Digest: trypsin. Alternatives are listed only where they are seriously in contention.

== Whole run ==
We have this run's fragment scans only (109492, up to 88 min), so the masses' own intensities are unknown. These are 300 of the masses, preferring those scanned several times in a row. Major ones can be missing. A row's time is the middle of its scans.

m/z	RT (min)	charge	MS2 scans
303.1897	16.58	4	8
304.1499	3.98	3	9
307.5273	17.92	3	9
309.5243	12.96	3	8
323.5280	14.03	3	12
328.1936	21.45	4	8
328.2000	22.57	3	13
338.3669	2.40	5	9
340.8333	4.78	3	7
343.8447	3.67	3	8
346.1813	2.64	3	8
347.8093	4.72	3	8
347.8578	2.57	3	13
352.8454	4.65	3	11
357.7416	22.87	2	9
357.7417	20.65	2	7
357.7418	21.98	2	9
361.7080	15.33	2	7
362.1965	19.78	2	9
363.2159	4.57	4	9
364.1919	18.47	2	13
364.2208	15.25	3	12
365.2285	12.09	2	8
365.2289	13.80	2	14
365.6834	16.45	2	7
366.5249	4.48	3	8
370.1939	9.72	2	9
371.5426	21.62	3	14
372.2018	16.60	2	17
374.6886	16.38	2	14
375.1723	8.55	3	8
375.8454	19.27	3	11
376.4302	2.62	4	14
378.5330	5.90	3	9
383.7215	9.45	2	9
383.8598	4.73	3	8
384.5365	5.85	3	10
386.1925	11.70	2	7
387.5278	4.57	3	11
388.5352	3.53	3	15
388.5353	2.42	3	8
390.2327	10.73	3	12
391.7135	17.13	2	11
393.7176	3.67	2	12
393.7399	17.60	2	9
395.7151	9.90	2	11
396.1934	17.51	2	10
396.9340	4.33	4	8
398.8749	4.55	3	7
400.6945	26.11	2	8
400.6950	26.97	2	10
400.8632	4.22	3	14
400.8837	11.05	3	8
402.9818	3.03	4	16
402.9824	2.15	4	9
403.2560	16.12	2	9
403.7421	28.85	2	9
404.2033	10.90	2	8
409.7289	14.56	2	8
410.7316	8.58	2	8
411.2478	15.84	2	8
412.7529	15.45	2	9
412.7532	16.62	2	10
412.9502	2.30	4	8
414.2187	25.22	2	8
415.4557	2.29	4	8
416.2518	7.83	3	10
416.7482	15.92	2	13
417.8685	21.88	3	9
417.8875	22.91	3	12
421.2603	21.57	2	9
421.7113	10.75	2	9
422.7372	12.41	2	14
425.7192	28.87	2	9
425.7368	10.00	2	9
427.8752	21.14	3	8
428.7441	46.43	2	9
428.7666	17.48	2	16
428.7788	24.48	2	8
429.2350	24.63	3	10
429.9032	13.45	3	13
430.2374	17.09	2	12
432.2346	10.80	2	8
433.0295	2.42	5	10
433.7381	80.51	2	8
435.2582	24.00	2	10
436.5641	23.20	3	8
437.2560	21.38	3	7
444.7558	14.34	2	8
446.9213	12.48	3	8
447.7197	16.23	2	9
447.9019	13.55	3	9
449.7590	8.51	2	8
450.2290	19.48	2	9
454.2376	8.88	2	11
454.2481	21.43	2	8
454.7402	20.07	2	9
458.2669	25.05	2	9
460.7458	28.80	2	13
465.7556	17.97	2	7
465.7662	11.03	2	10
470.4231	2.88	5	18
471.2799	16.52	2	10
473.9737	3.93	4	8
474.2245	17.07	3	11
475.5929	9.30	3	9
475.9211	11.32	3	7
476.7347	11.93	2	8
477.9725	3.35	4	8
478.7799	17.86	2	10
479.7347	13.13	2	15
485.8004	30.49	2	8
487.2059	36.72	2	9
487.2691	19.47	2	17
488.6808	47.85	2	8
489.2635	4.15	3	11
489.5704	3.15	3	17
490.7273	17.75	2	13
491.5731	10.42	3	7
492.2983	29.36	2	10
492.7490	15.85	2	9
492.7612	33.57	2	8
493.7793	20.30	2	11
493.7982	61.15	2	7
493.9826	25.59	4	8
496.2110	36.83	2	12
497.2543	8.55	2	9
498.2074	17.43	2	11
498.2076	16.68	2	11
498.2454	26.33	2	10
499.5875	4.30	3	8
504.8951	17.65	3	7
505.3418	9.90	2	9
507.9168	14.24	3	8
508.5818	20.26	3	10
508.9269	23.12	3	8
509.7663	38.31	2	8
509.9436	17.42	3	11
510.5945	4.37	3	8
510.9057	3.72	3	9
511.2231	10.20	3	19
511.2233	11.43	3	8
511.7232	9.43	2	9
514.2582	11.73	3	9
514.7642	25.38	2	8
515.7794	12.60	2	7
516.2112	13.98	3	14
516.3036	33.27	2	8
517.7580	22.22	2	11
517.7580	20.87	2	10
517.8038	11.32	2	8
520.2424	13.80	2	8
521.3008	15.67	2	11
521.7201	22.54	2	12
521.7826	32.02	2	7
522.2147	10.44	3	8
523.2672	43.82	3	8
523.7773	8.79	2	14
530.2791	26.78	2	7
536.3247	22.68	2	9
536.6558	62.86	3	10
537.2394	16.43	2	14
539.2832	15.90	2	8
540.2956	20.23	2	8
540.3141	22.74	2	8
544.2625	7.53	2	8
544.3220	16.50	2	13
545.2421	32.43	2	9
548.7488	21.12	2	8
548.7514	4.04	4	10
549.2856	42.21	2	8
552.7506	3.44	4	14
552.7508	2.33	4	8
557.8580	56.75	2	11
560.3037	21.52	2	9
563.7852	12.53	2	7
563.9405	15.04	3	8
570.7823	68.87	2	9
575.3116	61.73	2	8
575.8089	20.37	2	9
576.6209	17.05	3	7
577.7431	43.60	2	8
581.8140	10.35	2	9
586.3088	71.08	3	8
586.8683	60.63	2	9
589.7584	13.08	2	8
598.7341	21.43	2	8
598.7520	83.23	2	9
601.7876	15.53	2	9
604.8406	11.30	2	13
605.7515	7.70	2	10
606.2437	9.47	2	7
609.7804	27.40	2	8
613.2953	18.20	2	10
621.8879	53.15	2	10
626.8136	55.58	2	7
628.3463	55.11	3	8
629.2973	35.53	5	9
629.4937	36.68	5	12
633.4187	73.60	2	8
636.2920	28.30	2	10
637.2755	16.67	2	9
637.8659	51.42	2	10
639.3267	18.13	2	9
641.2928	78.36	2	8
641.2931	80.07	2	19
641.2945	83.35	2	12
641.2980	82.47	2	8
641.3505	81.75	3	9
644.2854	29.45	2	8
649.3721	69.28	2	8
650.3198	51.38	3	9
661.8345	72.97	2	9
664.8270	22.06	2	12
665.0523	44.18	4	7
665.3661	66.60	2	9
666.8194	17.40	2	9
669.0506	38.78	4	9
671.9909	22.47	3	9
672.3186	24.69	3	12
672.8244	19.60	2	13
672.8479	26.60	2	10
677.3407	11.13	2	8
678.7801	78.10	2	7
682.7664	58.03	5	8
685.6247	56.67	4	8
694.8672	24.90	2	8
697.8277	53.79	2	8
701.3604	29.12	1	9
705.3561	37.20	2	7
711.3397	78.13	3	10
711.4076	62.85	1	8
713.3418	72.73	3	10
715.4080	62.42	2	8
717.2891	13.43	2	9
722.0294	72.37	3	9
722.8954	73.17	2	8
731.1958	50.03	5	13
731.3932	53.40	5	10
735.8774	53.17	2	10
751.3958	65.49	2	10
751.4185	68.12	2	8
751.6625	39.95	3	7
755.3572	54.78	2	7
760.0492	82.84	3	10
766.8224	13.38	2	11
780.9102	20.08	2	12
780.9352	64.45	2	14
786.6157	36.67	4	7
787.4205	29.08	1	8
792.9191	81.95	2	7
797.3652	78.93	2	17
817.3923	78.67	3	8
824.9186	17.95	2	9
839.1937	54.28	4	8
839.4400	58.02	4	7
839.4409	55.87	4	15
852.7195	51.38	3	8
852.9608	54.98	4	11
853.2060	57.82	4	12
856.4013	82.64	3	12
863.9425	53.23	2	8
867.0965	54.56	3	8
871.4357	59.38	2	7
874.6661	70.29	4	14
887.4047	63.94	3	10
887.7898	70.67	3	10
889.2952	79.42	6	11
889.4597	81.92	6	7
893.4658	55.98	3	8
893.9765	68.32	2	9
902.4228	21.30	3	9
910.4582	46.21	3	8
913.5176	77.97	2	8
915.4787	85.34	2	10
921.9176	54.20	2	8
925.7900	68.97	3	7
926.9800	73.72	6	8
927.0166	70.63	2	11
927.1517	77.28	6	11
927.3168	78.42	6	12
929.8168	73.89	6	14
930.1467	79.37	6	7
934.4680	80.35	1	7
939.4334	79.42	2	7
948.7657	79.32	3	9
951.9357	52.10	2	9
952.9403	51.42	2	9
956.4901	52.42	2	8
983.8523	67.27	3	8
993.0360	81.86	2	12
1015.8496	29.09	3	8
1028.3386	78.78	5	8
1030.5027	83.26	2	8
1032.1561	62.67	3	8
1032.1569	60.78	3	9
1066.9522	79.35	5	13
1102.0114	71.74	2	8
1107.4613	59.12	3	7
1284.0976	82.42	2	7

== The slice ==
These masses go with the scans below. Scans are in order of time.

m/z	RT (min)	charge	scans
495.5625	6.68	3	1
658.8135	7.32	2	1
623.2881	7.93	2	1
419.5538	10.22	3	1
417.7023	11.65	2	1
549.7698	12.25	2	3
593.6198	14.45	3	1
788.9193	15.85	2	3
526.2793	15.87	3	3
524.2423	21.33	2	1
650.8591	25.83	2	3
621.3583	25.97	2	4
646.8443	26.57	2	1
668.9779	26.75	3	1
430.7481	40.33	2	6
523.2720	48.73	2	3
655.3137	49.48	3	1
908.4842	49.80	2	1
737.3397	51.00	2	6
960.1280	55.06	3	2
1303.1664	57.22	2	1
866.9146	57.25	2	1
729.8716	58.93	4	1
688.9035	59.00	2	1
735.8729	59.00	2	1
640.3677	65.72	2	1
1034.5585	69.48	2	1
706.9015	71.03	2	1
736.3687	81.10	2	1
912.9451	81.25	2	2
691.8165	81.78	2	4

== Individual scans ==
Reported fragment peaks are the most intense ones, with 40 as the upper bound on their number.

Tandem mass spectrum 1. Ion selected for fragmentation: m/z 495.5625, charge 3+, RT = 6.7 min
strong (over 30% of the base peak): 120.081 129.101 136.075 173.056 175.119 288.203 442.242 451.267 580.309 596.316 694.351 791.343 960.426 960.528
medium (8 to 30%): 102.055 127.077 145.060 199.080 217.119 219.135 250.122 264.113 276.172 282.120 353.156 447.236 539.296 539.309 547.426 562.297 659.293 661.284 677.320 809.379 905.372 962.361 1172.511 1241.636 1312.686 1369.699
Peak identities:
- y1 +R, 175.119
- y2 +L, 288.203
- y3 +Y, 451.267
- y4 +E, 580.309
- y5 +N, 694.351
- y6 +D, 809.379
- b2 +FK, 276.172
- b4 +GN, 447.236
- b8, 905.372
- y4-H2O, 562.297
- y5-NH3, 677.320
- immonium E, 102.055
- immonium F, 120.081
- immonium Y, 136.075
Likeliest peptide: FKGNNDDNEYLR, probability 99%

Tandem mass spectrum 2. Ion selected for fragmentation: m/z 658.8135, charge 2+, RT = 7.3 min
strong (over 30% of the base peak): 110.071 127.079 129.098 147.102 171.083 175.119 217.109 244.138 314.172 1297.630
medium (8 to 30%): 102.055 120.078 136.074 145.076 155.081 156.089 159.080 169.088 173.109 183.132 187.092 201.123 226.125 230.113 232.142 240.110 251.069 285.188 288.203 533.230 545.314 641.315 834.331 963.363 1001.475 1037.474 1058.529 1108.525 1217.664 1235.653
Peak identities:
- y1 +R, 175.119
- y2 +I, 288.203
- y4 +QE, 545.314
- y9, 1058.529
- a2, 230.113
- immonium E, 102.055
Likeliest peptide: QEGDNNIQEIR at M+1, probability 60%

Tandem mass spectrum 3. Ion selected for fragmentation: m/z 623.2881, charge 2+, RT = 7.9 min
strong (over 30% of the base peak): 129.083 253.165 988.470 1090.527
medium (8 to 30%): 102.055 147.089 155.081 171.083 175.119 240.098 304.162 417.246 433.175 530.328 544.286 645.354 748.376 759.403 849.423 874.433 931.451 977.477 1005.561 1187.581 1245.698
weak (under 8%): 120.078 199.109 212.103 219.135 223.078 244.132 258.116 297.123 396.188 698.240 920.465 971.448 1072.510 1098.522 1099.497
Peak identities:
- y1 +R, 175.119
- y2 +E, 304.162
- y3 +I, 417.246
- y4 +L, 530.328
- y5 +D, 645.354
- y6 +N, 759.403
- y7 +D, 874.433
- y8 +G, 931.451
- y9 +G, 988.470
- y9-NH3, 971.448
- y10-H2O, 1098.522
- y10-NH3, 1099.497
- b2-H2O, 240.098
- b3-H2O, 297.123
- b7-H2O, 698.240
- a1, 102.055
Likeliest peptide: EQGGDNDLIER, probability 95%

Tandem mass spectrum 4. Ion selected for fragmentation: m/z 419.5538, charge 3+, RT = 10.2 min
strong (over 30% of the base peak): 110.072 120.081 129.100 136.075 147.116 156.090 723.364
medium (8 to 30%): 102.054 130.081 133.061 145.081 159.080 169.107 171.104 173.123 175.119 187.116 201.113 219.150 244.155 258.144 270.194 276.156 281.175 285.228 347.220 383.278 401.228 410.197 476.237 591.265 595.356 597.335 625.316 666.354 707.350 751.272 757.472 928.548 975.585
Peak identities:
- y2 +EK, 276.156
- y4 +AE, 476.237
- y5 +D, 591.265
- b2 +LR, 270.194
- b3 +I, 383.278
- b5 +PD, 595.356
- y2-H2O, 258.144
- immonium E, 102.054
Likeliest peptide: LRIPDADAEEK, probability 90%

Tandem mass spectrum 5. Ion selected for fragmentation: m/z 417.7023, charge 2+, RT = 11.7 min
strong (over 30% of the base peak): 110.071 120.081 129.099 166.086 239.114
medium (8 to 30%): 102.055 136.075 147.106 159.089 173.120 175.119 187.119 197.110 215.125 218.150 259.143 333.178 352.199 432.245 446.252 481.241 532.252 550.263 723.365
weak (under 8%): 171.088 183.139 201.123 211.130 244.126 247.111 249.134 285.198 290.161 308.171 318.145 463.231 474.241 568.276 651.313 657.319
Peak identities:
- y1 +F, 166.086
- b2 +HT, 239.114
- b3 +I, 352.199
- b4 +E, 481.241
- b5 +S, 568.276
- b4-H2O, 463.231
- b5-H2O, 550.263
- b6-H2O, 651.313
- immonium E, 102.055
- immonium H, 110.071
- immonium F, 120.081
Likeliest peptide: HTIESTF, probability 98%

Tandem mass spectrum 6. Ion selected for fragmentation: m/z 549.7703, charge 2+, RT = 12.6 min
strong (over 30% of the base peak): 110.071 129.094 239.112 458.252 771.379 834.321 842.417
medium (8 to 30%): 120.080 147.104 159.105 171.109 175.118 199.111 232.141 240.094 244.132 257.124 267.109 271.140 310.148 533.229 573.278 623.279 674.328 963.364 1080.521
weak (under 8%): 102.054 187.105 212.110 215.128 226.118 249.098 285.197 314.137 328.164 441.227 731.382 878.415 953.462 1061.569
Peak identities:
- y1 +R, 175.118
- y3 +PW, 458.252
- y4 +D, 573.278
- y5 +T, 674.328
- y6 +P, 771.379
- y7 +A, 842.417
- b2 +QQ, 257.124
- b3 +A, 328.164
- y3-NH3, 441.227
- b2-H2O, 239.112
- b3-H2O, 310.148
- b6-H2O, 623.279
- internal PTD, 314.137
Likeliest peptide: QQAPTDPWR, probability 99%

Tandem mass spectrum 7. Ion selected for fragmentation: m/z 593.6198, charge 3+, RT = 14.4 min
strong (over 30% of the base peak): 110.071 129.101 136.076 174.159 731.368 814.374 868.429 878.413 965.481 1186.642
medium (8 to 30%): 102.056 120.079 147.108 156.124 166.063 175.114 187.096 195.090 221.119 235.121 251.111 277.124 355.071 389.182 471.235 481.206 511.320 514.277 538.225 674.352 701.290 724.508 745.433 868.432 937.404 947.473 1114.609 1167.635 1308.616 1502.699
Peak identities:
- y5, 674.352
- y6 +G, 731.368
- y7 +H, 868.429
- y8 +P, 965.481
- y11 +LDD, 1308.616
- y13 +GH, 1502.699
- b4, 471.235
- b7 +LDD, 814.374
- y8-H2O, 947.473
- internal HLDD, 481.206
- immonium E, 102.056
- immonium H, 110.071
- immonium Y, 136.076
Likeliest peptide: LYGHLDDPHGQEIER, probability 90%

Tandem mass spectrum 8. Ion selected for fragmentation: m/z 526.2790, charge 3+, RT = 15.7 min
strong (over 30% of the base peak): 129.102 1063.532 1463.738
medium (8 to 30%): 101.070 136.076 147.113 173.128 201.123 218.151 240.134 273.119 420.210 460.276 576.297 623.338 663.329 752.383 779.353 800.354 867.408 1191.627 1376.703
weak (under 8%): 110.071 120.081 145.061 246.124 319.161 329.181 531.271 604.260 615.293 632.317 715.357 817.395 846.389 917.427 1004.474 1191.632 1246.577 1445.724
Peak identities:
- y1 +K, 147.113
- y2 +A, 218.151
- y4 +LE, 460.276
- y5 +Y, 623.338
- y6 +E, 752.383
- y7 +D, 867.408
- y9 +PV, 1063.532
- y10 +K, 1191.627
- y12 +GQ, 1376.703
- y13 +S, 1463.738
- b2 +LS, 201.123
- y1-H2O, 129.102
- y3-H2O, 329.181
- y13-H2O, 1445.724
- b3-H2O, 240.134
- a2, 173.128
- internal SG, 145.061
- internal SGQ, 273.119
- internal PVDEY, 604.260
- immonium Q, 101.070
- immonium Y, 136.076
Likeliest peptide: LSGQKPVDEYLEAK, probability 99%

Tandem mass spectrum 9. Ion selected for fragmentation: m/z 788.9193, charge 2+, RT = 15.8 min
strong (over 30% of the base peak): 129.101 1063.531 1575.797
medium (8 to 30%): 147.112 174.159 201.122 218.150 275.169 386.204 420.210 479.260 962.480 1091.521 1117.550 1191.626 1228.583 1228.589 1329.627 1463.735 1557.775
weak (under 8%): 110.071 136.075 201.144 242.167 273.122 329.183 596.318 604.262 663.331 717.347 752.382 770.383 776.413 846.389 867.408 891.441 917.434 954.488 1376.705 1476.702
Same neutral mass as scan 8, at another charge and at about the same time. Shared peaks include that scan's y1, y2, y6, y7, y9, y10, y12 and y13.
Peak identities:
- y1 +K, 147.112
- y2 +A, 218.150
- y6, 752.382
- y7 +D, 867.408
- y9 +PV, 1063.531
- y10 +K, 1191.626
- y10++, 596.318
- y12 +GQ, 1376.705
- y13 +S, 1463.735
- b2 +LS, 201.122
- b4 +GQ, 386.204
- b9, 954.488
- b10 +Y, 1117.550
- y1-H2O, 129.101
- y3-H2O, 329.183
- internal SGQ, 273.122
- internal PVDEY, 604.262
- internal PVDEYL, 717.347
- immonium Y, 136.075
Likeliest peptide: LSGQKPVDEYLEAK, probability 90%

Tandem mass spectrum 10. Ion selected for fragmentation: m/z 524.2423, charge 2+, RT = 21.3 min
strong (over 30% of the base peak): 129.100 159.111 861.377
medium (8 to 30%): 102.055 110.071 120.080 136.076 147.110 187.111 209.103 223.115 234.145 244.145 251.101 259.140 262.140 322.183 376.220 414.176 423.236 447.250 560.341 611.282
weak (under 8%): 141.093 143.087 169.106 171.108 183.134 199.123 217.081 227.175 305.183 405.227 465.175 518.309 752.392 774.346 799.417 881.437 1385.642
Peak identities:
- y2 +DK, 262.140
- y4 +YW, 611.282
- y5 +Y, 774.346
- y6 +S, 861.377
- b2 +SV, 187.111
- a2, 159.111
- internal SY, 251.101
- internal YWD, 465.175
- immonium Y, 136.076
Likeliest peptide: SVSYYWDK, probability 99%

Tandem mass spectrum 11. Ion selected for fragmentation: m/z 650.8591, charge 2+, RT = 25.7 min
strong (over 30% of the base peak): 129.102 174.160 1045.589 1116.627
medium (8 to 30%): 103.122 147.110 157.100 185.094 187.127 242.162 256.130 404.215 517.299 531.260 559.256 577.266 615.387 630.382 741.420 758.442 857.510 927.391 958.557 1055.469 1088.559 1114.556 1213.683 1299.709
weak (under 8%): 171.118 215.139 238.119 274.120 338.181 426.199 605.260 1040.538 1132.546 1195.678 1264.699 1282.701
Peak identities:
- y4, 404.215
- y5 +L, 517.299
- y6 +I, 630.382
- y7 +Q, 758.442
- y8 +V, 857.510
- y9 +T, 958.557
- y10 +S, 1045.589
- y11 +A, 1116.627
- y12 +P, 1213.683
- b2 +SP, 185.094
- b3 +A, 256.130
- y1-H2O, 129.102
- y7-NH3, 741.420
- y12-H2O, 1195.678
- b3-H2O, 238.119
- b5-H2O, 426.199
- a2, 157.100
Likeliest peptide: SPASTVQILGAEK, probability 99%

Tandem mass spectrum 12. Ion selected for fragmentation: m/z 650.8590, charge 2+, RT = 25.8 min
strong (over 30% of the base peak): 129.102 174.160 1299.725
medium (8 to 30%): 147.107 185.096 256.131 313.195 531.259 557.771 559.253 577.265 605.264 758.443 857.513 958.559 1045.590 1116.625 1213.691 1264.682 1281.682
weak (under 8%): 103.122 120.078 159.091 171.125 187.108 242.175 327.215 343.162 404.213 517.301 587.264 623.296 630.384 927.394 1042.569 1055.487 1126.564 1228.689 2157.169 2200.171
Same precursor as scan 11 and at about the same time. Recurring here: that scan's y5, y6, y7, y8, y9, y10, y11 and y12.
Peak identities:
- y4, 404.213
- y5 +L, 517.301
- y6 +I, 630.384
- y7 +Q, 758.443
- y8 +V, 857.513
- y9 +T, 958.559
- y10 +S, 1045.590
- y11 +A, 1116.625
- y12 +P, 1213.691
- b3 +SPA, 256.131
- b4 +S, 343.162
- y1-H2O, 129.102
Likeliest peptide: SPASTVQILGAEK, probability 99%

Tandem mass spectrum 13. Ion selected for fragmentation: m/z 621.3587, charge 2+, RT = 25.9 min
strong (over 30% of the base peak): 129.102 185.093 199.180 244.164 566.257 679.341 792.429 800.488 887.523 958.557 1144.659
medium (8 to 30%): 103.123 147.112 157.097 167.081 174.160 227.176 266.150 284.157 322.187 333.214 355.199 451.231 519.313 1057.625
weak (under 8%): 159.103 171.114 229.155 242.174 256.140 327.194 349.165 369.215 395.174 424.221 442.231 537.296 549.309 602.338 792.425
Peak identities:
- y1 +K, 147.112
- y3 +SV, 333.214
- y5 +SV, 519.313
- y8 +PAI, 800.488
- y9 +S, 887.523
- y10 +A, 958.557
- y11 +V, 1057.625
- y12 +S, 1144.659
- b2 +PS, 185.093
- b3 +V, 284.157
- b4 +A, 355.199
- b5 +S, 442.231
- y1-H2O, 129.102
- y2-NH3, 229.155
- b2-H2O, 167.081
- b3-H2O, 266.150
- b5-H2O, 424.221
- b9-H2O, 792.425
- a2, 157.097
- internal VA, 171.114
- internal SPAI, 369.215
Likeliest peptide: PSVASPAISVSVK, probability 99%

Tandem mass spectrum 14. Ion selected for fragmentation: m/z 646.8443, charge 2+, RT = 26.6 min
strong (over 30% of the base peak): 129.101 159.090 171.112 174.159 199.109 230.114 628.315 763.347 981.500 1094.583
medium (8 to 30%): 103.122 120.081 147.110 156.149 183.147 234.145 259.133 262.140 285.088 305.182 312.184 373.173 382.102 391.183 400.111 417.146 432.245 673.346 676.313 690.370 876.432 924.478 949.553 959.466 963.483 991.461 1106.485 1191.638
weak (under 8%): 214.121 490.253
Peak identities:
- y2 +SK, 234.145
- y3 +A, 305.182
- y9, 924.478
- y10 +G, 981.500
- y11 +I, 1094.583
- y12 +P, 1191.638
- b2 +TP, 199.109
- y1-H2O, 129.101
- y7-NH3, 673.346
- y10-H2O, 963.483
- a2, 171.112
- immonium F, 120.081
Likeliest peptide: TPIGSFQGSLASK, probability 99%
Probably co-isolated: WDDISDAVEDK (2+), giving y2 262.140, y3 391.183, y4 490.253, y6 676.313, y7 763.347, y8 876.432, y9 991.461, y10 1106.485

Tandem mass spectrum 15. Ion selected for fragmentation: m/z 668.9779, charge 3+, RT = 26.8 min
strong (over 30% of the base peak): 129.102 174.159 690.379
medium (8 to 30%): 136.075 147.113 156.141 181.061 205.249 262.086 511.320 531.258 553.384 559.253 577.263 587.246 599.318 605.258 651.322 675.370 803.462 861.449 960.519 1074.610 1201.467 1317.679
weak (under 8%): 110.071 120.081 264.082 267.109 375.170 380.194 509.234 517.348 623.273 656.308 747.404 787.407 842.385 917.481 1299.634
Peak identities:
- y1 +K, 147.113
- y6, 690.379
- y7 +I, 803.462
- b2 +EH, 267.109
- b3 +I, 380.194
- b4 +E, 509.234
- b5 +F, 656.308
- b10, 1201.467
- y1-H2O, 129.102
- immonium H, 110.071
- immonium F, 120.081
Likeliest peptide: EHIEFGEDDEISQQSLK at M+1, probability 90%

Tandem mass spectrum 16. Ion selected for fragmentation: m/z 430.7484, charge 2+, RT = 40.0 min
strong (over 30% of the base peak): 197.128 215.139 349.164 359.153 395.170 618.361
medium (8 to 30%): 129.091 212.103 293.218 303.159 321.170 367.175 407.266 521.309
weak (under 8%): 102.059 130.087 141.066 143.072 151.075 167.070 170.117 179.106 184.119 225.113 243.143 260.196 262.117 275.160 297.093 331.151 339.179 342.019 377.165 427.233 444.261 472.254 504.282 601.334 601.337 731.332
Peak identities: nothing assigned
Likeliest peptide: unassigned

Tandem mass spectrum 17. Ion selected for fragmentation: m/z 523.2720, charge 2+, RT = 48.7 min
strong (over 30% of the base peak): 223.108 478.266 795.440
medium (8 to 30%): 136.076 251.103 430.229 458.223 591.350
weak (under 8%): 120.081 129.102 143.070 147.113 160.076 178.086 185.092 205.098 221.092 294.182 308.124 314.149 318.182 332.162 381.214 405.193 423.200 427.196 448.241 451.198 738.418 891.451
Peak identities:
- y1 +K, 147.113
- y2 +F, 294.182
- y3 +S, 381.214
- y4 +P, 478.266
- y5 +L, 591.350
- y6 +F, 738.418
- y7 +G, 795.440
- b2 +SY, 251.103
- b3 +G, 308.124
- y1-H2O, 129.102
- a2, 223.108
- internal PS, 185.092
- internal GF, 205.098
- internal YG, 221.092
- internal PSF-H2O, 314.149
- internal GFL, 318.182
- internal PSF, 332.162
- immonium F, 120.081
- immonium Y, 136.076
Likeliest peptide: SYGFLPSFK, probability 99%

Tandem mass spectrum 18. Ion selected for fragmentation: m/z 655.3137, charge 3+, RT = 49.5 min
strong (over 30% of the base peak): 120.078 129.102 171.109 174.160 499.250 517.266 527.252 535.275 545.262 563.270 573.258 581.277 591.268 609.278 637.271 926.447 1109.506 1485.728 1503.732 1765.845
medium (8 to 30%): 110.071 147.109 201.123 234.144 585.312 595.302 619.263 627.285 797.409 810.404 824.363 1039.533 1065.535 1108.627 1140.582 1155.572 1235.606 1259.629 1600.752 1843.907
Peak identities:
- y2 +SK, 234.144
- y7, 797.409
- y8 +E, 926.447
- y9 +I, 1039.533
- y10 +T, 1140.582
- y13 +PEH, 1503.732
- y15 +FD, 1765.845
- b7, 824.363
- y1-H2O, 129.102
- y11-H2O, 1259.629
- y13-H2O, 1485.728
- y14-H2O, 1600.752
- immonium H, 110.071
- immonium F, 120.078
Likeliest peptide: TPFDPEHTIESTFQ[+0.9840]VSK, probability 85%

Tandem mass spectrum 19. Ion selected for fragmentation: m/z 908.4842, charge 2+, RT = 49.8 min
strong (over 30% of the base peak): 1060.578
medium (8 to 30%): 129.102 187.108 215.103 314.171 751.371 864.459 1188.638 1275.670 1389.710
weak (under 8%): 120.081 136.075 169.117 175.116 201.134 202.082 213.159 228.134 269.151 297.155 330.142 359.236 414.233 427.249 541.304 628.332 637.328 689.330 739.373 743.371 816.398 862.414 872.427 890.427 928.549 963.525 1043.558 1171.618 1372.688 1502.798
Peak identities: nothing assigned
Likeliest peptide: unassigned

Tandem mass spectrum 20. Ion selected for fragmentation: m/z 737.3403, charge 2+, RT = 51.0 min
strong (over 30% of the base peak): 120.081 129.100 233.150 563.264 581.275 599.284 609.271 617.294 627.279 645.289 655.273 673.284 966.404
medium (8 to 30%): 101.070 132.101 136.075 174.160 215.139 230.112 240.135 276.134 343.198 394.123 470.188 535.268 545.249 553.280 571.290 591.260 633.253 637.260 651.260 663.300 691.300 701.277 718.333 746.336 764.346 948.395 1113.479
Peak identities:
- y1 +L, 132.101
- y2 +T, 233.150
- b5, 651.260
- b6 +L, 764.346
- b8 +SD, 966.404
- b9 +F, 1113.479
- y2-H2O, 215.139
- y3-H2O, 343.198
- b2-H2O, 240.135
- b4-H2O, 470.188
- b5-H2O, 633.253
- b6-H2O, 746.336
- b8-H2O, 948.395
- internal DDY, 394.123
- immonium Q, 101.070
- immonium F, 120.081
- immonium Y, 136.075
Likeliest peptide: EKDDYLSDFQTL, probability 99%

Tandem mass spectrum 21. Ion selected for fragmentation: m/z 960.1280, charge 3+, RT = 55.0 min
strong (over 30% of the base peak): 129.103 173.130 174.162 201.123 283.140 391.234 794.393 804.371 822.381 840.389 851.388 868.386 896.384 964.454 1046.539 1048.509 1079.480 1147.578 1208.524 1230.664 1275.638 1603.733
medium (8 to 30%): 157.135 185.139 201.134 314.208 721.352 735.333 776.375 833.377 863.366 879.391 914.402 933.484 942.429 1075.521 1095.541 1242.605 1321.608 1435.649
Peak identities:
- y3 +PFK, 391.234
- y6 +NTD, 721.352
- y8 +GW, 964.454
- y9 +D, 1079.480
- y10 +E, 1208.524
- y11 +L, 1321.608
- y12 +N, 1435.649
- y14 +PA, 1603.733
- b2 +TV, 201.123
- b3 +L, 314.208
- b8, 933.484
- b9 +D, 1048.509
- b10 +V, 1147.578
- b11 +Q, 1275.638
- y1-H2O, 129.103
- a2, 173.130
- internal PAN, 283.140
Likeliest peptide: TVLVYGHYDVQPANLEDGWNTDPFK, probability 99%

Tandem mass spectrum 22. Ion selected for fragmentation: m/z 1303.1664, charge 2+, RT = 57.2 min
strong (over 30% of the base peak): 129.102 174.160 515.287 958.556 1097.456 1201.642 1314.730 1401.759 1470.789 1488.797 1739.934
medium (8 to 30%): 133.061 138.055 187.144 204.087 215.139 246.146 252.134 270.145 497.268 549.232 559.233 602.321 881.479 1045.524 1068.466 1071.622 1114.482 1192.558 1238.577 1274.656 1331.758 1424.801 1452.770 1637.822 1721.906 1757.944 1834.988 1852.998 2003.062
Peak identities: nothing assigned
Likeliest peptide: none found

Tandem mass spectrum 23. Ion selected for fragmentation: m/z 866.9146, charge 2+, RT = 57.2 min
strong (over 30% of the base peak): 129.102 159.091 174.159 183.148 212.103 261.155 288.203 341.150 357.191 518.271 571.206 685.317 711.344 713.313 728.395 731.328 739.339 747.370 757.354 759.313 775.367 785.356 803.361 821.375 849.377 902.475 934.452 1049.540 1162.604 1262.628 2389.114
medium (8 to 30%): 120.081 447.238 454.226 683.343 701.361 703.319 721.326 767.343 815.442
Peak identities:
- y2 +NK, 261.155
- y3 +W, 447.238
- y4 +A, 518.271
- y6 +PI, 728.395
- y7 +S, 815.442
- y8 +S, 902.475
- y9 +F, 1049.540
- y10 +L, 1162.604
- b5, 571.206
- y1-H2O, 129.102
- internal PNEL, 454.226
- immonium F, 120.081
- immonium W, 159.091
Likeliest peptide: DDPNELFSSPIAWNK, probability 99%

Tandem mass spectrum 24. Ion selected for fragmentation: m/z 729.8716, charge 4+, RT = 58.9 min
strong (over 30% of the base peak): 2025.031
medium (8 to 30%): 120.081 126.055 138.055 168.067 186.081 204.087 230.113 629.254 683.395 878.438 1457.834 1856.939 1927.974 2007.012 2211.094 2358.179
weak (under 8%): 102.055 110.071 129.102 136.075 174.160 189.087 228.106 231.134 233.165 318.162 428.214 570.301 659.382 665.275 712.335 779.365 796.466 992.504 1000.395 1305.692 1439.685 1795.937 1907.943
Peak identities:
- y5, 570.301
- y7 +LI, 796.466
- y11, 1305.692
- y16, 1856.939
- y17 +A, 1927.974
- y18 +P, 2025.031
- y20 +GE, 2211.094
- y21 +F, 2358.179
- b2 +ST, 189.087
- y1-H2O, 129.102
- y2-NH3, 231.134
- y18-H2O, 2007.012
- b5-H2O, 428.214
- immonium E, 102.055
- immonium H, 110.071
- immonium F, 120.081
Likeliest peptide: STGSILFGEPATNAQHSFFQLIHQGTK, probability 45% / STGSILFGEPATNAQHSFFQLLHQGTK, probability 45%

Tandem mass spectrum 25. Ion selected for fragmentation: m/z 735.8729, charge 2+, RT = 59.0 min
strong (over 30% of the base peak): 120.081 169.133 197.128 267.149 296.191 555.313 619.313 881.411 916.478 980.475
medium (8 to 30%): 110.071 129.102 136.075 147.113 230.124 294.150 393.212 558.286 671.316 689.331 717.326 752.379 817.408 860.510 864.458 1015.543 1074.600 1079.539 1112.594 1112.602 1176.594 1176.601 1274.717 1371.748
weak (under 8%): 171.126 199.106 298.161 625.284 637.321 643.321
Peak identities:
- y1 +K, 147.113
- y2 +M[+15.9949], 294.150
- y3 +V, 393.212
- y5 +PE, 619.313
- y7 +FD, 881.411
- y8 +V, 980.475
- y9 +V, 1079.539
- y10 +P, 1176.594
- y1-H2O, 129.102
- y5-CH4SO, 555.313
- y7-CH4SO, 817.408
- y8-CH4SO, 916.478
- y9-CH4SO, 1015.543
- y10-CH4SO, 1112.594
- a2, 267.149
- internal PV-CO, 169.133
- internal PV, 197.128
- immonium F, 120.081
Likeliest peptide: FFPVVFDPEVM[+15.9949]K, probability 99%

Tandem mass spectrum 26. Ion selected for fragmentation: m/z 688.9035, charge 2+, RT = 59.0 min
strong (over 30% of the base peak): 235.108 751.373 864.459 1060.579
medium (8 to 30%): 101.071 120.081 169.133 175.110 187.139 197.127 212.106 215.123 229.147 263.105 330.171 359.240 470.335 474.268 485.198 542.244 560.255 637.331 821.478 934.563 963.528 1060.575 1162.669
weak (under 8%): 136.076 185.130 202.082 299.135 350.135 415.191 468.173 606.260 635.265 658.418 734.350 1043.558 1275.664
Peak identities:
- y4, 470.335
- y6 +TS, 658.418
- y7 +Y, 821.478
- y8 +L, 934.563
- y10 +DL, 1162.669
- b3 +TLD, 330.171
- b2-H2O, 197.127
- immonium Y, 136.076
Likeliest peptide: TLDLLYTSPILK, probability 90%

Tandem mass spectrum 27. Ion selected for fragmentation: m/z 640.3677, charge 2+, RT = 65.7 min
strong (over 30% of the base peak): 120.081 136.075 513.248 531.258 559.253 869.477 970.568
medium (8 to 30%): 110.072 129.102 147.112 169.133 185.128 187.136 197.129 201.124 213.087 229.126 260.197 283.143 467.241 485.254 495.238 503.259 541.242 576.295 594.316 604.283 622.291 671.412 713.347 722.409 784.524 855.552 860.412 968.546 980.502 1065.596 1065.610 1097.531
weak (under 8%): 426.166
Peak identities:
- y1 +K, 147.112
- y6, 722.409
- y7 +F, 869.477
- y8 +V, 968.546
- y9 +P, 1065.596
- y1-H2O, 129.102
- b2-H2O, 197.129
- immonium F, 120.081
- immonium Y, 136.075
Likeliest peptide: LTPVFYELLGK, probability 98%

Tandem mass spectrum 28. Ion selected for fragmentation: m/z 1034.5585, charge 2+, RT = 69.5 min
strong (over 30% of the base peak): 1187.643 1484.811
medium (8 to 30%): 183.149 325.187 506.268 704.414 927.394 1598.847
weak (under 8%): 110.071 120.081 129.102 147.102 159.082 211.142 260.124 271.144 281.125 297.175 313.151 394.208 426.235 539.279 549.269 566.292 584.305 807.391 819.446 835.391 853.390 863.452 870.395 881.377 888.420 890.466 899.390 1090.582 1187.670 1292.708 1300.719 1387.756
Peak identities:
- y4, 506.268
- y6 +VV, 704.414
- y7 +D, 819.446
- y8 +A, 890.466
- y10 +SL, 1090.582
- y11 +P, 1187.643
- y12 +I, 1300.719
- y13 +S, 1387.756
- y14 +P, 1484.811
- y15 +N, 1598.847
- b3 +SAT, 260.124
- b6 +PIN, 584.305
- b6-H2O, 566.292
- b9-H2O, 863.452
- internal PI-CO, 183.149
- internal PI, 211.142
- internal PIN, 325.187
- internal TPIN, 426.235
- immonium F, 120.081
Likeliest peptide: SATPINPSIPSLADVVPSFR, probability 99%

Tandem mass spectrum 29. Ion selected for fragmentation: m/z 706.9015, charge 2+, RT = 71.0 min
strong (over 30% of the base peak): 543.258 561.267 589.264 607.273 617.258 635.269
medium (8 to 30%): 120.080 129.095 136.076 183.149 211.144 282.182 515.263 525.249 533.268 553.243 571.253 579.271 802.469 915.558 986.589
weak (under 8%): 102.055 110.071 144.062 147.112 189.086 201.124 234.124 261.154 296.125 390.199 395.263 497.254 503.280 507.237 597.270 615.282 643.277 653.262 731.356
Peak identities:
- y1 +K, 147.112
- y2 +N, 261.154
- y3 +E, 390.199
- y4 +L, 503.280
- y7 +VSI, 802.469
- y8 +L, 915.558
- y9 +A, 986.589
- b3-H2O, 296.125
- a2, 189.086
- immonium E, 102.055
Likeliest peptide: DTPIALVSILENK, probability 90%

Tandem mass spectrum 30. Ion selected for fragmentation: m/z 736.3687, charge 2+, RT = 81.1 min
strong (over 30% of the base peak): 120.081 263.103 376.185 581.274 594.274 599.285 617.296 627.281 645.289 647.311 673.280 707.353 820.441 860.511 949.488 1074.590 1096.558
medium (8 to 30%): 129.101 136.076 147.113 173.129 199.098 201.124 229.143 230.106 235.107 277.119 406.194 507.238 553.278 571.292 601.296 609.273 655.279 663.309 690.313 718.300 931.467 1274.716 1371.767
Peak identities:
- y1 +K, 147.113
- y4 +GSD, 406.194
- y5 +T, 507.238
- y6 +S, 594.274
- y7 +L, 707.353
- y8 +I, 820.441
- y9 +E, 949.488
- y10 +F, 1096.558
- b2 +FD, 263.103
- b3 +L, 376.185
- y1-H2O, 129.101
- y9-H2O, 931.467
- a2, 235.107
- internal LS-CO, 173.129
- internal LS, 201.124
- internal FE, 277.119
- immonium F, 120.081
Likeliest peptide: FDLFEILSTGSDK, probability 99%

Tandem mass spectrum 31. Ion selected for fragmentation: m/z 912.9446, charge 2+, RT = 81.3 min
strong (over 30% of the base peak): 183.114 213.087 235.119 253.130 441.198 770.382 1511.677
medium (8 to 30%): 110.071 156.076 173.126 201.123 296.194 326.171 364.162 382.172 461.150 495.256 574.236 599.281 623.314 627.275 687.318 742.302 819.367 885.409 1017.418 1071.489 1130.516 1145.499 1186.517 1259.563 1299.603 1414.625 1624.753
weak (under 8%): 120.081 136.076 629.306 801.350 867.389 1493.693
Peak identities:
- y1 +H, 156.076
- y2 +P, 253.130
- y3 +E, 382.172
- y4 +L, 495.256
- y6 +GA, 623.314
- y7 +F, 770.382
- y8 +D, 885.409
- y9 +W, 1071.489
- y10 +D, 1186.517
- y11 +L, 1299.603
- y12 +D, 1414.625
- y13 +P, 1511.677
- y14 +L, 1624.753
- b2 +VT, 201.123
- y2-H2O, 235.119
- y3-H2O, 364.162
- b2-H2O, 183.114
- b3-H2O, 296.194
- a2, 173.126
- internal PD, 213.087
- internal LPD, 326.171
- internal PDLD, 441.198
- internal PDLDW, 627.275
- internal PDLDWD, 742.302
- immonium H, 110.071
- immonium F, 120.081
Likeliest peptide: VTLPDLDWDFGALEPH, probability 99%

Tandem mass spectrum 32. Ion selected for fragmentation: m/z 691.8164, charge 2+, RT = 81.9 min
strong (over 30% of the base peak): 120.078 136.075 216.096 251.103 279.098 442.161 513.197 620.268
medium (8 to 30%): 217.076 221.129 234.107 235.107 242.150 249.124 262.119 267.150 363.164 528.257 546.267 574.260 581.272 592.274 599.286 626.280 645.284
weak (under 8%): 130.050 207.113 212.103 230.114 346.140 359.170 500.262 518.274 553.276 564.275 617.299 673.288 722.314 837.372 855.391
Peak identities:
- y2 +NT, 234.107
- b2 +DY, 279.098
- b3 +Y, 442.161
- b4 +A, 513.197
- b5 +L, 626.280
- b7 +QT, 855.391
- y2-H2O, 216.096
- y3-H2O, 363.164
- b7-H2O, 837.372
- a2, 251.103
- internal YA-CO, 207.113
- internal QT-H2O, 212.103
- internal TF-CO, 221.129
- internal QT, 230.114
- internal YA, 235.107
- internal LQ, 242.150
- internal TF, 249.124
- internal FN, 262.119
- immonium F, 120.078
- immonium Y, 136.075
Likeliest peptide: DYYALQTFFNT, probability 99%

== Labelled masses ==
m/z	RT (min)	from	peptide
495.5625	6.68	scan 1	FKGNNDDNEYLR
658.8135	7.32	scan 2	QEGDNNIQEIR at M+1 (uncertain)
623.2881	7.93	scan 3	EQGGDNDLIER
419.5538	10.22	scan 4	LRIPDADAEEK
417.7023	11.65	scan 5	HTIESTF
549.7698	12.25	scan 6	QQAPTDPWR
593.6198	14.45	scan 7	LYGHLDDPHGQEIER
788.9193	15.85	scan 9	LSGQKPVDEYLEAK
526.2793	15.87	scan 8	LSGQKPVDEYLEAK
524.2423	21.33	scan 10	SVSYYWDK
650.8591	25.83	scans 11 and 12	SPASTVQILGAEK
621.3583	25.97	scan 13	PSVASPAISVSVK
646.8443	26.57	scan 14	TPIGSFQGSLASK
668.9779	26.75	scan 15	EHIEFGEDDEISQQSLK at M+1
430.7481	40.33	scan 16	no label
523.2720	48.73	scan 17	SYGFLPSFK
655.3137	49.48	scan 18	TPFDPEHTIESTFQ[+0.9840]VSK
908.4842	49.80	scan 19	no label
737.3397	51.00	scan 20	EKDDYLSDFQTL
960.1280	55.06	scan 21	TVLVYGHYDVQPANLEDGWNTDPFK
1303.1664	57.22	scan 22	no label
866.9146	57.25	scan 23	DDPNELFSSPIAWNK
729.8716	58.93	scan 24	STGSILFGEPATNAQHSFFQLIHQGTK (I or L uncertain)
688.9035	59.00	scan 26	TLDLLYTSPILK
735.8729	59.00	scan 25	FFPVVFDPEVM[+15.9949]K
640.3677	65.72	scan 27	LTPVFYELLGK
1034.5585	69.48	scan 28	SATPINPSIPSLADVVPSFR
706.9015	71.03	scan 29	DTPIALVSILENK
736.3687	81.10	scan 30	FDLFEILSTGSDK
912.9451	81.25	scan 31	VTLPDLDWDFGALEPH
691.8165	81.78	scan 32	DYYALQTFFNT